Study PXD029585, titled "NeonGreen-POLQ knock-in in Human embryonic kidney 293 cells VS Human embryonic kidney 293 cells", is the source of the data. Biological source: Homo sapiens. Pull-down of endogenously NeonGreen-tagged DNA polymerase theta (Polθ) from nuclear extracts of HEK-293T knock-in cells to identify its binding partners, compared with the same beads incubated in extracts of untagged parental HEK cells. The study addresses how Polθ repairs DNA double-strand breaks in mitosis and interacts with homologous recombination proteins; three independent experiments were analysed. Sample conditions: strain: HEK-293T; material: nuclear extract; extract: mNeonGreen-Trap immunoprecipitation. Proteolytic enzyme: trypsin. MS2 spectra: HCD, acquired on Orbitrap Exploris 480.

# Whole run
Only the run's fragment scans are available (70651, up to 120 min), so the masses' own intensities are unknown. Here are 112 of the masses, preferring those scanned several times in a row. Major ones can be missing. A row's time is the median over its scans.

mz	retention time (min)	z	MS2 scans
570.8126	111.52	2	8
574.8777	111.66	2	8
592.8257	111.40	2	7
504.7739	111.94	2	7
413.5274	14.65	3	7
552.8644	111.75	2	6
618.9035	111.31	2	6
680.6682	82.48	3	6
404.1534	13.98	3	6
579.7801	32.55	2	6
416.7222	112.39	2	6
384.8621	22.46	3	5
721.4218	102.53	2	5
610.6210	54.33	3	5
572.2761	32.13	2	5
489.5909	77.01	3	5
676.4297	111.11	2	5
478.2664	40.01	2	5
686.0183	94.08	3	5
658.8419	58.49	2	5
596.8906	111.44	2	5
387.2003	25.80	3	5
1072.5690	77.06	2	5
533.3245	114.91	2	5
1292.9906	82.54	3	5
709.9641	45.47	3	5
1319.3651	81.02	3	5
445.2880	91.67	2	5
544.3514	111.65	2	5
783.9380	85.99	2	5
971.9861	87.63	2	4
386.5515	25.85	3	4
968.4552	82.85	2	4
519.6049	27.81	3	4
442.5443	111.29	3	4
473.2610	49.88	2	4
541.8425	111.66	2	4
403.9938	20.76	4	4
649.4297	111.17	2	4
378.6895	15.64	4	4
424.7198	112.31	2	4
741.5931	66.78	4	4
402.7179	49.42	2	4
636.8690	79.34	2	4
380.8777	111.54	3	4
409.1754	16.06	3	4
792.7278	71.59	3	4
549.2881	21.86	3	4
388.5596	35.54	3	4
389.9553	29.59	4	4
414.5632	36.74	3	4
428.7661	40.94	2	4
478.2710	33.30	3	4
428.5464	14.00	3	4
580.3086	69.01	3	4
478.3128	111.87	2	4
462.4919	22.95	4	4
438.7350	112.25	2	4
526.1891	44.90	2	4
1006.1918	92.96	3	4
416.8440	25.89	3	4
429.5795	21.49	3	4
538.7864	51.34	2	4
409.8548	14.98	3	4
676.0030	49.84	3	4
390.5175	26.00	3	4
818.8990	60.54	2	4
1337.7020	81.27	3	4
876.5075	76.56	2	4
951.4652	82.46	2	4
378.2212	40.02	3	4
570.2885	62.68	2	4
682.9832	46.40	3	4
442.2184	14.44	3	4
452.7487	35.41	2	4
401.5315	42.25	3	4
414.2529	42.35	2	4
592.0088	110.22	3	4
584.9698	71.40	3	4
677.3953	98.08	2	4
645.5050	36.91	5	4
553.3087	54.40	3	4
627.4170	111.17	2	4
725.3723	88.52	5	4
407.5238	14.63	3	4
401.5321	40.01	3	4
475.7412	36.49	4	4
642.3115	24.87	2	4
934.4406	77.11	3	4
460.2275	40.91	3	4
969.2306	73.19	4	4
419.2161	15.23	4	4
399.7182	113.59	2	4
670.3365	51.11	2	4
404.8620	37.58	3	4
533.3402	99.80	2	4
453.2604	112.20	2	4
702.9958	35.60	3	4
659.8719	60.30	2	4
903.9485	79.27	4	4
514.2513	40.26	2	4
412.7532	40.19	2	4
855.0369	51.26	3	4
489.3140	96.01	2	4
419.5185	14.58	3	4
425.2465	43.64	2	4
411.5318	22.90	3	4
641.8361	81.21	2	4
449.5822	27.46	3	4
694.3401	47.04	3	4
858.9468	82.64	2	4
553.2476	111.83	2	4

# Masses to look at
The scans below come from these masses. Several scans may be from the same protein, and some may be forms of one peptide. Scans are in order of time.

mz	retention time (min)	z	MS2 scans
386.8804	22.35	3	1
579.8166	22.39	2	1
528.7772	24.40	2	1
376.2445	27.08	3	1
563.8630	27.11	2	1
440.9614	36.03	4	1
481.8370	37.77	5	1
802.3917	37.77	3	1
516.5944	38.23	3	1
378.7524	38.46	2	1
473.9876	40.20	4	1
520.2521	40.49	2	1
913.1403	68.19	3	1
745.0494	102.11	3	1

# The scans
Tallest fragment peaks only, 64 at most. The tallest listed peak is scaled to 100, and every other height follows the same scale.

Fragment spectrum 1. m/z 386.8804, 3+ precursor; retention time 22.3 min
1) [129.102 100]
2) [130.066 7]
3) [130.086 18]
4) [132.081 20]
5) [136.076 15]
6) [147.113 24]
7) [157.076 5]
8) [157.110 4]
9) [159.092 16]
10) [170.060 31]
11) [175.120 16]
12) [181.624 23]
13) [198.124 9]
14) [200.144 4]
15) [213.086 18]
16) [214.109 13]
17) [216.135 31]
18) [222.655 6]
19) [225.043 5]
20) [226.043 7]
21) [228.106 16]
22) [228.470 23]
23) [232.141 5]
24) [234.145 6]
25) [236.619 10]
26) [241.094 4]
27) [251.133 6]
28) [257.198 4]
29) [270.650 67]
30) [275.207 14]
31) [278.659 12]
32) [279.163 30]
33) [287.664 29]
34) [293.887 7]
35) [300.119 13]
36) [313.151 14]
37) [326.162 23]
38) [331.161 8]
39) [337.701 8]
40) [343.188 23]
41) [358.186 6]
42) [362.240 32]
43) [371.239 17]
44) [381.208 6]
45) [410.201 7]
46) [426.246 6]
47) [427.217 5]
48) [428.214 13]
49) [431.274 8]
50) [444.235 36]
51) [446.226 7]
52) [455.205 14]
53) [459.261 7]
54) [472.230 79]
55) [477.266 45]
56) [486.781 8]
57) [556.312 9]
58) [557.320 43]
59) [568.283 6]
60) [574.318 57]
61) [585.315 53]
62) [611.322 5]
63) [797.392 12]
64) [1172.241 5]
Suggested sequence: WRELPDSKK 0.99
Identified fragments: y1-H2O = 129.102 | b3 = 472.230 | y5 = 574.318 | b4 = 585.315 | y4 = 477.266 | a4 = 557.320 | a3 = 444.235 | y3 = 362.240 | int. SK = 216.135 | y5++ = 287.664 | y1 = 147.113 | y3++ = 181.624 | b2 = 343.188 | b2-NH3 = 326.162 | y1-NH3 = 130.086 | int. PD = 213.086 | imm. W = 159.092 | b3-NH3++ = 228.106 | int. DSK-H2O = 313.151 | y2 = 275.207 | b3-NH3 = 455.205 | int. PDS = 300.119 | int. PDSK = 428.214 | b6 = 797.392 | y5-H2O++ = 278.659 | b3++ = 236.619 | int. SK-H2O = 198.124 | y5-H2O = 556.312 | y8++ = 486.781 | int. DSK = 331.161 | y4-H2O = 459.261 | b4-NH3 = 568.283 | parent-NH3+++ = 381.208 | y2-H2O = 257.198

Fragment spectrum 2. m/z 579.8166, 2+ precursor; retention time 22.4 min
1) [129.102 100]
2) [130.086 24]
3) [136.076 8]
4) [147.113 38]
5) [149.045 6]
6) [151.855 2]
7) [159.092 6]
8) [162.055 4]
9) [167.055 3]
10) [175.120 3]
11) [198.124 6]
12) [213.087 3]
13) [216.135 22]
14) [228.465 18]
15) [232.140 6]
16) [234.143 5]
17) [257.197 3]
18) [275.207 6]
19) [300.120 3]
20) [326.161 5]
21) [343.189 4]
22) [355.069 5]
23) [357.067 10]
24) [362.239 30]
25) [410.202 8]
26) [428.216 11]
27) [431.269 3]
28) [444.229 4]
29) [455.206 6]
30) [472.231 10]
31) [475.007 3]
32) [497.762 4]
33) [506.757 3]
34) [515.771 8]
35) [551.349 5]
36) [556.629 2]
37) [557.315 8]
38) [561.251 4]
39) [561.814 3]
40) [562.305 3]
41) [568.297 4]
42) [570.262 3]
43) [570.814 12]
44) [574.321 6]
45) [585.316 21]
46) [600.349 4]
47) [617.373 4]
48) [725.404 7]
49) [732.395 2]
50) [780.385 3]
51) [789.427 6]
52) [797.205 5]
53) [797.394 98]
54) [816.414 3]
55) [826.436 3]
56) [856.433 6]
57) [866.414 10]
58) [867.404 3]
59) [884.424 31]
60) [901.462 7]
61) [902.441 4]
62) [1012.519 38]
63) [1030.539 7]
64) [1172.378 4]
Same neutral mass as scan 1, in a different charge state and at about the same time. The peaks in common include scan 1's b2, b3, b4, b6, y1, y2, y3 and y5.
Suggested sequence: WRELPDSKK 0.99
Identified fragments: y1-H2O = 129.102 | b6 = 797.394 | y1 = 147.113 | b8 = 1012.519 | b7 = 884.424 | y3 = 362.239 | y1-NH3 = 130.086 | int. SK = 216.135 | b4 = 585.316 | parent-H2O++ = 570.814 | int. PDSK = 428.216 | b7-H2O = 866.414 | b3 = 472.231 | b3-NH3 = 455.206 | a7 = 856.433 | int. SK-H2O = 198.124 | y5 = 574.321 | y2 = 275.207 | imm. W = 159.092 | b2-NH3 = 326.161 | a3 = 444.229 | b2 = 343.189 | b8-H2O++ = 497.762 | int. PD = 213.087 | b8++ = 506.757 | int. PDS = 300.120 | b7-NH3 = 867.404 | y2-H2O = 257.197

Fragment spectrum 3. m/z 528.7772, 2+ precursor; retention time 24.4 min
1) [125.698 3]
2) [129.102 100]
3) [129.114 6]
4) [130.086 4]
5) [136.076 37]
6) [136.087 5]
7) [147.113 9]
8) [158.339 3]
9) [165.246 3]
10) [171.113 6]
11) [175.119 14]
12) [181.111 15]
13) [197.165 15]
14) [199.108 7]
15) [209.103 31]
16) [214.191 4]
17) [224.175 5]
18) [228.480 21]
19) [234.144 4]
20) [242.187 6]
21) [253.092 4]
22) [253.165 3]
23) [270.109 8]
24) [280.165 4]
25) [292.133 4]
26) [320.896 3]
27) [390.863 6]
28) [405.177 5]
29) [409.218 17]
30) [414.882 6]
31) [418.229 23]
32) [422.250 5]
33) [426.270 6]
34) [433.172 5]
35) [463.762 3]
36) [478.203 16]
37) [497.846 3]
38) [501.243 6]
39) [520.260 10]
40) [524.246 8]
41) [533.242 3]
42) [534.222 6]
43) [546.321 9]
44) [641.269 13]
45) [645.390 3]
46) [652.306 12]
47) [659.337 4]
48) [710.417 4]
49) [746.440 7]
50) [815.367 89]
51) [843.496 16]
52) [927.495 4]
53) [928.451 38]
Suggested sequence: KIYQDAYR 0.99
Identified fragments: y6 = 815.367 | y7 = 928.451 | imm. Y = 136.076 | y3 = 409.218 | y1 = 175.119 | y5 = 652.306 | parent-NH3++ = 520.260 | y4 = 524.246 | b2 = 242.187 | imm. R = 129.114 | b2-H2O = 224.175 | a2 = 214.191

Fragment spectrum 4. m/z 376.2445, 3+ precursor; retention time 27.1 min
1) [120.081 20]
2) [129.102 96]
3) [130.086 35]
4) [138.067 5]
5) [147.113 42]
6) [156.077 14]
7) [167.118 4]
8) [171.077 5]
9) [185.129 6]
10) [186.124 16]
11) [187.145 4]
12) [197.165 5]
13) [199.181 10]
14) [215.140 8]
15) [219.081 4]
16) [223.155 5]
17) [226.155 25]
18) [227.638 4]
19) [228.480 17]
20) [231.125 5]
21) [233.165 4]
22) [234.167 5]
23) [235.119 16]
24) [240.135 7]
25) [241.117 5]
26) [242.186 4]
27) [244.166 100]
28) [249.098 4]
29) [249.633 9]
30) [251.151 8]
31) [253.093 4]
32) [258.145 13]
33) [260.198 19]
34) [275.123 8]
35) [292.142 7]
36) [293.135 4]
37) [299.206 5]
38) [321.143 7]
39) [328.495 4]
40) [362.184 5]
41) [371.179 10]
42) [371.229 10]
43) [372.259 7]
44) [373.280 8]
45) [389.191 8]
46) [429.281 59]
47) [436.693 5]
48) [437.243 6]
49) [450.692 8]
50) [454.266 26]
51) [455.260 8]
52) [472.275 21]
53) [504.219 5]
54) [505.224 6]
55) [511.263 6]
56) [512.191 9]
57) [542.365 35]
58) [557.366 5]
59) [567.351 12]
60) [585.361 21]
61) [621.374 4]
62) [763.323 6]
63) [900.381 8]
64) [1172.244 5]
Suggested sequence: KELTLLGKPK 0.99
Identified fragments: y2 = 244.166 | y1-H2O = 129.102 | y4 = 429.281 | y1 = 147.113 | y1-NH3 = 130.086 | y5 = 542.365 | b4-H2O = 454.266 | y2-H2O = 226.155 | b4 = 472.275 | b5 = 585.361 | int. GK = 186.124 | b2 = 258.145 | b5-H2O = 567.351 | b3 = 371.229 | int. LT = 215.140 | b2-H2O = 240.135 | y3 = 372.259 | b2-NH3 = 241.117 | int. LGK = 299.206 | a5 = 557.366 | int. LT-CO = 187.145 | b4-H2O++ = 227.638

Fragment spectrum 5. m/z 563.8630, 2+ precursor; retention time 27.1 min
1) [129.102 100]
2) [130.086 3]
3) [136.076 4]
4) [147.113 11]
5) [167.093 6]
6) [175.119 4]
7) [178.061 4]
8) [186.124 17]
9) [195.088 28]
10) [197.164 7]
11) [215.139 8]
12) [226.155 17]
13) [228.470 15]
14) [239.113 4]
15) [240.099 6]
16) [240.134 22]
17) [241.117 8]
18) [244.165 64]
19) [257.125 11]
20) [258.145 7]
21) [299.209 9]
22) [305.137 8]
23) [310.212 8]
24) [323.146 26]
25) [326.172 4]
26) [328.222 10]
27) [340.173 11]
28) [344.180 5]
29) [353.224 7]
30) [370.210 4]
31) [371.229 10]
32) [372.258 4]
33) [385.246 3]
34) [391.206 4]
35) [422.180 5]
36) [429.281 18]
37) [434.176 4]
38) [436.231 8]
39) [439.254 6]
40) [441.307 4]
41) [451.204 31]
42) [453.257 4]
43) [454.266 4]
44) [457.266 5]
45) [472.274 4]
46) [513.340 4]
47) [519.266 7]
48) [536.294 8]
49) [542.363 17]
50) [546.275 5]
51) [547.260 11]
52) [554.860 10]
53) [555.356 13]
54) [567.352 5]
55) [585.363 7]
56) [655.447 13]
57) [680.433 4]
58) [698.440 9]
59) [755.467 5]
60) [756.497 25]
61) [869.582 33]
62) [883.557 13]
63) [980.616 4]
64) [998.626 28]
The same neutral mass as scan 4, at another charge and at about the same time. Shared peaks include scan 4's b3, b4, b5, y1, y2, y3, y4 and y5.
Suggested sequence: KELTLLGKPK 0.99
Identified fragments: y1-H2O = 129.102 | y2 = 244.165 | y8 = 869.582 | y9 = 998.626 | y7 = 756.497 | b2-H2O = 240.134 | y4 = 429.281 | int. GK = 186.124 | y2-H2O = 226.155 | y5 = 542.363 | parent-NH3++ = 555.356 | b8 = 883.557 | y6 = 655.447 | y1 = 147.113 | parent-H2O++ = 554.860 | int. LTL = 328.222 | b3 = 371.229 | int. LGK = 299.209 | b6 = 698.440 | b2-NH3 = 241.117 | int. LTL-H2O = 310.212 | int. LT = 215.139 | b5 = 585.363 | b3-H2O = 353.224 | b2 = 258.145 | b7 = 755.467 | int. ELTL = 457.266 | int. ELT = 344.180 | b5-H2O = 567.352 | int. LTLL = 441.307 | b9 = 980.616 | y3 = 372.258 | b4-H2O = 454.266 | b6-H2O = 680.433 | int. ELT-H2O = 326.172 | b4 = 472.274 | int. TLLG = 385.246 | y1-NH3 = 130.086

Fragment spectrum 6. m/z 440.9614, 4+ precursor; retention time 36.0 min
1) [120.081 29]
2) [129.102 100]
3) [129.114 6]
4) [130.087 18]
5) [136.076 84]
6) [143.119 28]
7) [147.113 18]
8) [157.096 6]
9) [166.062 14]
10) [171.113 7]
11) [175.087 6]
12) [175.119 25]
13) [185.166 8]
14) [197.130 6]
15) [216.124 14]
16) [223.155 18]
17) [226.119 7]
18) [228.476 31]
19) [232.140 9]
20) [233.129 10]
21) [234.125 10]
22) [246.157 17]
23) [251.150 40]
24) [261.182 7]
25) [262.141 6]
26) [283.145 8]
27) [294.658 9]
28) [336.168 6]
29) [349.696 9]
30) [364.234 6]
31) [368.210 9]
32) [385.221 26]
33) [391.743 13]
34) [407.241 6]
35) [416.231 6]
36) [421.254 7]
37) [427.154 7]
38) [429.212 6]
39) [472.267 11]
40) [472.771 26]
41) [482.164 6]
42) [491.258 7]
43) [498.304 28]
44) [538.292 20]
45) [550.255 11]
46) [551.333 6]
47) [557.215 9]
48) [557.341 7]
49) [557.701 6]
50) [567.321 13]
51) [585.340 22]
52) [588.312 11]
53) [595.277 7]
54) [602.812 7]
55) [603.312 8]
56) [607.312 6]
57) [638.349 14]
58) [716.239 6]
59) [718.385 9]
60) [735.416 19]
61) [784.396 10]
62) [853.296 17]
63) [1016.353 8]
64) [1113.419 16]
Suggested sequence: no peptide assigned

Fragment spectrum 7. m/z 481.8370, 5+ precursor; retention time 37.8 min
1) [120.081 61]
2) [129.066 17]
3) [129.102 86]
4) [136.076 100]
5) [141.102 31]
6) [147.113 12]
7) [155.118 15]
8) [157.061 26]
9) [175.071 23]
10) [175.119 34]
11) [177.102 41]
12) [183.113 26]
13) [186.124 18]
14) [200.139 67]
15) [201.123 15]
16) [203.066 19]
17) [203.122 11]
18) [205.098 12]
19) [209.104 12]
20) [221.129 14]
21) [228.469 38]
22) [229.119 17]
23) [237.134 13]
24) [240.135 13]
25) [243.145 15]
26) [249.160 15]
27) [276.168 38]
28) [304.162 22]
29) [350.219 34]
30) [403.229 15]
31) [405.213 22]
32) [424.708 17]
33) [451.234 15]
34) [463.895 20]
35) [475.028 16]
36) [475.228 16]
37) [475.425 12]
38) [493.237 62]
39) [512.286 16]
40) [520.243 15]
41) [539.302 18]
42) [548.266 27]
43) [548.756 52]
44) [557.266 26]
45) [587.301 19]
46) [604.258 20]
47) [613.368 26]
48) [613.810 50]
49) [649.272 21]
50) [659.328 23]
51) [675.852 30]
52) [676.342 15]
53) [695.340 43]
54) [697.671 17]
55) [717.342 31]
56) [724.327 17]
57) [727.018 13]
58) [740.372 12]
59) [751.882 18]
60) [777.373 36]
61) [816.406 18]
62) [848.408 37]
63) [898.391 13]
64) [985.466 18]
Suggested sequence: NLSDSEKELYIQHAKEDETR 0.99
Identified fragments: imm. Y = 136.076 | a2 = 200.139 | y8++ = 493.237 | y9-NH3++ = 548.756 | y10++ = 613.810 | y11++ = 695.340 | y2 = 276.168 | y7 = 848.408 | y6 = 777.373 | y1 = 175.119 | y9-H2O++ = 548.266 | int. LS-H2O = 183.113 | y9++ = 557.266 | int. SD-CO = 175.071 | y16+++ = 659.328 | y3 = 405.213 | y5 = 649.272 | y11+++ = 463.895 | int. SD = 203.066 | y14+++ = 587.301 | y12++ = 751.882 | y13++ = 816.406 | y8 = 985.466 | y7++ = 424.708 | y17+++ = 697.671 | int. LS = 201.123 | y4 = 520.243 | int. HA = 209.104

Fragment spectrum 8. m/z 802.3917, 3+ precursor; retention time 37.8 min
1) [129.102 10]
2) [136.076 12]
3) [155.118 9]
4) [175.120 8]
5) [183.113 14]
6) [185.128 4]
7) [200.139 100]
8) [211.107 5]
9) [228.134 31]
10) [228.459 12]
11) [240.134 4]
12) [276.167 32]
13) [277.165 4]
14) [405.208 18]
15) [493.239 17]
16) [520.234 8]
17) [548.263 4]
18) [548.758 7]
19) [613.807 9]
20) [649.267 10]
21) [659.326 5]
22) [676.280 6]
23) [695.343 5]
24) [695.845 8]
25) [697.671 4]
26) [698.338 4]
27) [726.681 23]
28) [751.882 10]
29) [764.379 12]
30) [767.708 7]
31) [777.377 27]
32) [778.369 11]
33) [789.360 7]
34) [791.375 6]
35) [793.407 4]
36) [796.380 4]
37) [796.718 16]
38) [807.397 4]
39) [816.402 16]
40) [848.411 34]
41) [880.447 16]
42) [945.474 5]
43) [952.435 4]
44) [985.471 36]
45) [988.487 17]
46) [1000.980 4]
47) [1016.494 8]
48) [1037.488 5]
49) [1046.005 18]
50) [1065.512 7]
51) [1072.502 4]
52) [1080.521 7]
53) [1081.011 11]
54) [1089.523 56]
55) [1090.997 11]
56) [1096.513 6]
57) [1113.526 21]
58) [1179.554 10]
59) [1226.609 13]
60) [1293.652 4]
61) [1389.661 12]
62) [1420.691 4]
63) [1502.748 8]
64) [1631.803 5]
The same neutral mass as scan 7, at another charge and at about the same time. Recurring here: that scan's y7, y8, y8++, y10++, y11++, y12++, y13++ and y17+++.
Suggested sequence: NLSDSEKELYIQHAKEDETR 0.99
Identified fragments: a2 = 200.139 | y18++ = 1089.523 | y8 = 985.471 | y7 = 848.411 | y2 = 276.167 | b2 = 228.134 | y6 = 777.377 | y18+++ = 726.681 | y9 = 1113.526 | y17++ = 1046.005 | y3 = 405.208 | y16++ = 988.487 | y8++ = 493.239 | y14++ = 880.447 | parent-NH3+++ = 796.718 | y13++ = 816.402 | y10 = 1226.609 | y19+++ = 764.379 | y11 = 1389.661 | imm. Y = 136.076 | y18-NH3++ = 1081.011 | y5 = 649.267 | y12++ = 751.882 | b10 = 1179.554 | y10++ = 613.807 | y1 = 175.120 | y12 = 1502.748 | b9 = 1016.494 | y4 = 520.234 | y11++ M+1 = 695.845 | y9-NH3++ = 548.758 | b18++ = 1065.512 | y18-H2O++ = 1080.521 | y9-NH3 = 1096.513 | y17-NH3++ = 1037.488 | y13 = 1631.803 | b2-NH3 = 211.107 | y11++ = 695.343 | b12 = 1420.691 | b17++ = 1000.980 | y17+++ = 697.671 | y9-H2O++ = 548.263 | y13-H2O++ = 807.397 | parent-H2O+++ = 796.380

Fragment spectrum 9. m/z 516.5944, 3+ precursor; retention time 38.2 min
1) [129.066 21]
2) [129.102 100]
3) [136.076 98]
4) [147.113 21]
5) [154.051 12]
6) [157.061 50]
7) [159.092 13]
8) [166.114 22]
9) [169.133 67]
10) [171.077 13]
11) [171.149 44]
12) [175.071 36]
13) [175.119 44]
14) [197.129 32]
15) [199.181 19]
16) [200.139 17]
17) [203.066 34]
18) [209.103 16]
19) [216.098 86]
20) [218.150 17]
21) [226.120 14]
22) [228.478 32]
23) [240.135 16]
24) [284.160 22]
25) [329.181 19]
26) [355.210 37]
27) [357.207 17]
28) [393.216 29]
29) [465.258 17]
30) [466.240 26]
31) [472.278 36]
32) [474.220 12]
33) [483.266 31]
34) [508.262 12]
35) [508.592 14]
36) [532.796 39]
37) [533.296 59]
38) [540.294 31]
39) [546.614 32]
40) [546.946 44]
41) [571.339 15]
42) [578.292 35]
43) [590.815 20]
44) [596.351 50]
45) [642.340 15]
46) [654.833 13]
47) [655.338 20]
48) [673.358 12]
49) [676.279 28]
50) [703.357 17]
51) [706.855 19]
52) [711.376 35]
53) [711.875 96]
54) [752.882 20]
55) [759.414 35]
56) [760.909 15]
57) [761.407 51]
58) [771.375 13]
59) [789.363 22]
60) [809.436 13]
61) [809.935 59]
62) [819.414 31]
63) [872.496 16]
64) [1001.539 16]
Suggested sequence: SDSEKELYIQHAK 0.99
Identified fragments: y1-H2O = 129.102 | imm. Y = 136.076 | y5 = 596.351 | y3 = 355.210 | a2 = 175.071 | y6 = 759.414 | b2 = 203.066 | y4 = 483.266 | b6 = 676.279 | y4-NH3 = 466.240 | b7 = 789.363 | y1 = 147.113 | y2-H2O = 200.139 | y2 = 218.150 | y4-H2O = 465.258 | y8 = 1001.539 | y7 = 872.496 | int. SEKE = 474.220 | y11++ = 673.358

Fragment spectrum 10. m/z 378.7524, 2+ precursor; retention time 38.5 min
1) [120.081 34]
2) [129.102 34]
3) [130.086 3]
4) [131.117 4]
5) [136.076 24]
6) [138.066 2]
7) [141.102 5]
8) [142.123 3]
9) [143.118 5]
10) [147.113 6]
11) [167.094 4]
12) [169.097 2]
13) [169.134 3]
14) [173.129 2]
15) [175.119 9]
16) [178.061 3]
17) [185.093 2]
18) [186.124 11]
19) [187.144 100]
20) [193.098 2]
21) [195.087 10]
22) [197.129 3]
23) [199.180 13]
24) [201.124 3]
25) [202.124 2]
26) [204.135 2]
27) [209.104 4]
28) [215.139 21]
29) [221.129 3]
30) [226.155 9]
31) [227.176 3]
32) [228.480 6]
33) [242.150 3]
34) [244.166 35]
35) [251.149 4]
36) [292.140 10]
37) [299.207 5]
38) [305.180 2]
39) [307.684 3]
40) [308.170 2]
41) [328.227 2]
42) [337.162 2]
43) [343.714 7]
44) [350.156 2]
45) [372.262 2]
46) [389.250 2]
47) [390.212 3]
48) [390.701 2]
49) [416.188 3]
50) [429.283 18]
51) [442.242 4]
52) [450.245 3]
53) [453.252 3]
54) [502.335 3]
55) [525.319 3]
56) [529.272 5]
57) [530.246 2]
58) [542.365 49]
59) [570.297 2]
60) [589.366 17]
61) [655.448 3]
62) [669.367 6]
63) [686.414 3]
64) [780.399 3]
Compared with scan 5, the neutral mass is about 370.22 Da lighter. Recurring here: scan 5's y1, y2, y3, y4, y5 and y6. Shifted by that mass: that scan's b5 to 215.139 (b2 here), b6 to 328.227 (b3 here).
Suggested sequence: TLLGKPK 0.99
Identified fragments: a2 = 187.144 | y5 = 542.365 | y2 = 244.166 | y1-H2O = 129.102 | b2 = 215.139 | y4 = 429.283 | int. LL-CO = 199.180 | int. GK = 186.124 | y2-H2O = 226.155 | y1 = 147.113 | int. LGK = 299.207 | y6 = 655.448 | y1-NH3 = 130.086 | int. LL = 227.176 | b2-H2O = 197.129 | y3 = 372.262 | b3 = 328.227

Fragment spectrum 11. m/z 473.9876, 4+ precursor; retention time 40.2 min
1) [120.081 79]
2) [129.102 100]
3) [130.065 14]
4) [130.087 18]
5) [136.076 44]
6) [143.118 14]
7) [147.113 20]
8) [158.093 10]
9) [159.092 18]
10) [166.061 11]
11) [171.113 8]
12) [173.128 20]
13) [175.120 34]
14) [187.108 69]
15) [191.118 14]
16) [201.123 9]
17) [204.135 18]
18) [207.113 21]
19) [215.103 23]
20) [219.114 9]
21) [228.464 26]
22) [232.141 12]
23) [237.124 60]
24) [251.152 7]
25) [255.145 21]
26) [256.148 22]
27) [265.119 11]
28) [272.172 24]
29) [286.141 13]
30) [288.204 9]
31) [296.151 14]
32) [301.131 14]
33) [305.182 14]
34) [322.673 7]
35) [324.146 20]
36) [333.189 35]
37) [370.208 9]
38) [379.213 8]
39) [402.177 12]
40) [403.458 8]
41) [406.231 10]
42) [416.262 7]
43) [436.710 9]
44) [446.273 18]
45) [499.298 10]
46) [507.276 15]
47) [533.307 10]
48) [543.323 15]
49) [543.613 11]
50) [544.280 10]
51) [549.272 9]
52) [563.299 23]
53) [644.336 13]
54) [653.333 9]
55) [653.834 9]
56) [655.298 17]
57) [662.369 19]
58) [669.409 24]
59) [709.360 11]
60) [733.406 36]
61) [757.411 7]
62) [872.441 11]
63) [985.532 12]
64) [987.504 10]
Suggested sequence: TYHWASFKDIHTTTGK 0.99
Identified fragments: y1-H2O = 129.102 | imm. F = 120.081 | y2-NH3 = 187.108 | a2 = 237.124 | imm. Y = 136.076 | y1 = 147.113 | y1-NH3 = 130.087 | y2 = 204.135 | imm. W = 159.092 | y5 = 507.276 | y3 = 305.182 | y6 = 644.336 | b3 = 402.177 | y8 = 872.441 | b2 = 265.119 | y14+++ = 543.613 | y4 = 406.231 | y7-H2O++ = 370.208 | y12++ M+1 = 653.834 | y12++ = 653.333 | y7++ = 379.213 | y7 = 757.411 | y6++ = 322.673

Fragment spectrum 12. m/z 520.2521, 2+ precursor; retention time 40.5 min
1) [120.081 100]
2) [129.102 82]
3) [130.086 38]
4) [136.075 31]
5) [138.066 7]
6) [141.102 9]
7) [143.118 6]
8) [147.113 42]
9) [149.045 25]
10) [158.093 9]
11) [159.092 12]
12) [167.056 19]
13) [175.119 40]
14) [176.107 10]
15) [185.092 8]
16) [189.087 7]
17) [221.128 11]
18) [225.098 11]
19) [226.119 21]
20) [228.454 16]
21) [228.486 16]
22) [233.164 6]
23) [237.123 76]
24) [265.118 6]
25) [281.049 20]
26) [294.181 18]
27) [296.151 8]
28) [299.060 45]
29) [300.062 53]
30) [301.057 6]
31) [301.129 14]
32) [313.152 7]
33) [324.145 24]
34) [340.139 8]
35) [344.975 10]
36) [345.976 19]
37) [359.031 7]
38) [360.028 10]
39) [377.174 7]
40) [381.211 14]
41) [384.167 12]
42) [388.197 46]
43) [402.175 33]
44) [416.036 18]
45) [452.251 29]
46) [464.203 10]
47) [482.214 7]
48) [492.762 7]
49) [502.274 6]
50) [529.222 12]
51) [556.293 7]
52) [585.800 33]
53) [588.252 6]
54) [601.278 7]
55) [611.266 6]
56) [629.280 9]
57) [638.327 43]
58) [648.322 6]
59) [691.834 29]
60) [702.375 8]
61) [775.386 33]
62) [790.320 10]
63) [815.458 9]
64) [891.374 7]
Compared with scan 11, the neutral mass is about 853.43 Da lighter. The peaks in common include scan 11's b2, b3 and y1.
Suggested sequence: TYHWASFK 0.99
Identified fragments: imm. F = 120.081 | y1-H2O = 129.102 | a2 = 237.123 | y6++ = 388.197 | y5 = 638.327 | y1 = 147.113 | y1-NH3 = 130.086 | y6 = 775.386 | b3 = 402.175 | imm. Y = 136.075 | y4 = 452.251 | int. HW = 324.145 | y2 = 294.181 | int. YH = 301.129 | y3 = 381.211 | imm. W = 159.092 | b3-H2O = 384.167 | int. HW-CO = 296.151 | int. HWAS = 482.214 | b4 = 588.252 | b2 = 265.118

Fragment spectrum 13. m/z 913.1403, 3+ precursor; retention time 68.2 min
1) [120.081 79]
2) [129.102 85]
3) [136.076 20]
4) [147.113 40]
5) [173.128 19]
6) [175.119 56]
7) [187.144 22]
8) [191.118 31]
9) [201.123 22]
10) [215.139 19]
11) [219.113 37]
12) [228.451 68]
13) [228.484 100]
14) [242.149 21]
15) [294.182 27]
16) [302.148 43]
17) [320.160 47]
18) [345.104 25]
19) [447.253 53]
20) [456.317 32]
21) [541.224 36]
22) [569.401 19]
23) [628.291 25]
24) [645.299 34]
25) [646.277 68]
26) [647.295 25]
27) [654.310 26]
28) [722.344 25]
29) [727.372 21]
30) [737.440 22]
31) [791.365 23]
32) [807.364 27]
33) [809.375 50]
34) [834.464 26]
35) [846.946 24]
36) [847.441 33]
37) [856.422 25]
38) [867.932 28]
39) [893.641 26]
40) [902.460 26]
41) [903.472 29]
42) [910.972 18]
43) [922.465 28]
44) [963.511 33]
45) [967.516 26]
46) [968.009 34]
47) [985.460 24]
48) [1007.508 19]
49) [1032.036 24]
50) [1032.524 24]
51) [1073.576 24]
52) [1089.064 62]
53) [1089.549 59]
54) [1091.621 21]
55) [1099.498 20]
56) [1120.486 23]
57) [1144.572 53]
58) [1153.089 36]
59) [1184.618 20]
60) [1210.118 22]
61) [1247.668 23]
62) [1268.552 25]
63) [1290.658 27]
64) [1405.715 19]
Suggested sequence: FATLQNELQSSLDAQKESTGVTTLR 0.99
Identified fragments: imm. F = 120.081 | y20++ = 1089.064 | y1 = 175.119 | y21-NH3++ = 1144.572 | b3 = 320.160 | b3-H2O = 302.148 | b2 = 219.113 | y21++ = 1153.089 | y16++ M+1 = 847.441 | y9 = 963.511 | a2 = 191.118 | y17-NH3++ = 902.460 | y8 = 834.464 | y18++ = 967.516 | y16++ = 846.946 | y19++ = 1032.036 | y13 = 1405.715 | y17++ = 910.972

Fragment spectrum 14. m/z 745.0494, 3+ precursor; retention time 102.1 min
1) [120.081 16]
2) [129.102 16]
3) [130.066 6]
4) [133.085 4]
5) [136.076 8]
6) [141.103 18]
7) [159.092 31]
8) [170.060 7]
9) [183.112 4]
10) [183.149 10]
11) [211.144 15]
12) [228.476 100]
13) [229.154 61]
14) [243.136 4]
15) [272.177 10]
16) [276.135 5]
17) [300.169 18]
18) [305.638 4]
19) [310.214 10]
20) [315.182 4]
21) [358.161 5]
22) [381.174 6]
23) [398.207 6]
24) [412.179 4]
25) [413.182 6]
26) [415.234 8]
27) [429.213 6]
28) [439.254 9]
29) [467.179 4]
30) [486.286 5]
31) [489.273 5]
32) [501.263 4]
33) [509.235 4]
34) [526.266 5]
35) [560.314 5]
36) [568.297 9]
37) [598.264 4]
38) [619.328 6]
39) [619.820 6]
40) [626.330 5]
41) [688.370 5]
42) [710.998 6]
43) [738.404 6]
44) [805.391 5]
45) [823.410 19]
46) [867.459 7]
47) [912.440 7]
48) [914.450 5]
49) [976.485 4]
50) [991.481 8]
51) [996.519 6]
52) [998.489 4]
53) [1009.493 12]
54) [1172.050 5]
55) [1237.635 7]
Suggested sequence: LWEPLVEEPPADQWKWPI 0.90
Identified fragments: y2 = 229.154 | imm. W = 159.092 | b2 = 300.169 | y2-H2O = 211.144 | int. PLV = 310.214 | a2 = 272.177 | int. PLVEE = 568.297 | int. EPLV = 439.254 | y3 = 415.234 | b7 = 867.459 | y10 = 1237.635 | b3 = 429.213 | int. PPAD = 381.174 | int. WEP = 413.182 | b4 = 526.266 | int. VEE = 358.161 | int. PADQW = 598.264 | int. WKW = 501.263 | int. PPADQ = 509.235 | int. PADQ = 412.179

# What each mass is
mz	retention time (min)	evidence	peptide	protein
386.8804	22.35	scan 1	WRELPDSKK	TFAM
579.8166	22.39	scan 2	WRELPDSKK	TFAM
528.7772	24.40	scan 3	KIYQDAYR	TFAM
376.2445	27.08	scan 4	KELTLLGKPK	TFAM
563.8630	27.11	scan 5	KELTLLGKPK	TFAM
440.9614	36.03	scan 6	not assigned	-
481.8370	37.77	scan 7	NLSDSEKELYIQHAKEDETR	TFAM
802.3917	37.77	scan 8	NLSDSEKELYIQHAKEDETR	TFAM
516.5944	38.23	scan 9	SDSEKELYIQHAK	TFAM
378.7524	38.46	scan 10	TLLGKPK	TFAM
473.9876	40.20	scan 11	TYHWASFKDIHTTTGK	PTDSS1
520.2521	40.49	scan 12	TYHWASFK	PTDSS1
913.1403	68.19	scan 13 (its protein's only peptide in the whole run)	FATLQNELQSSLDAQKESTGVTTLR	XPR1 (rests on one peptide)
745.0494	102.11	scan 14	LWEPLVEEPPADQWKWPI	NDUFA5

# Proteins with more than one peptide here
- Scans 1, 2, 3, 4, 5, 7, 8, 9 and 10: 6 peptides of Transcription factor A, mitochondrial (TFAM, Q00059). These scans cover residues 88-104, 147-156 and 191-210 of its 246 residues.
- Scans 11 and 12: 2 peptides of Phosphatidylserine synthase 1 (PTDSS1, P48651). These scans cover residues 244-259 of its 473 residues.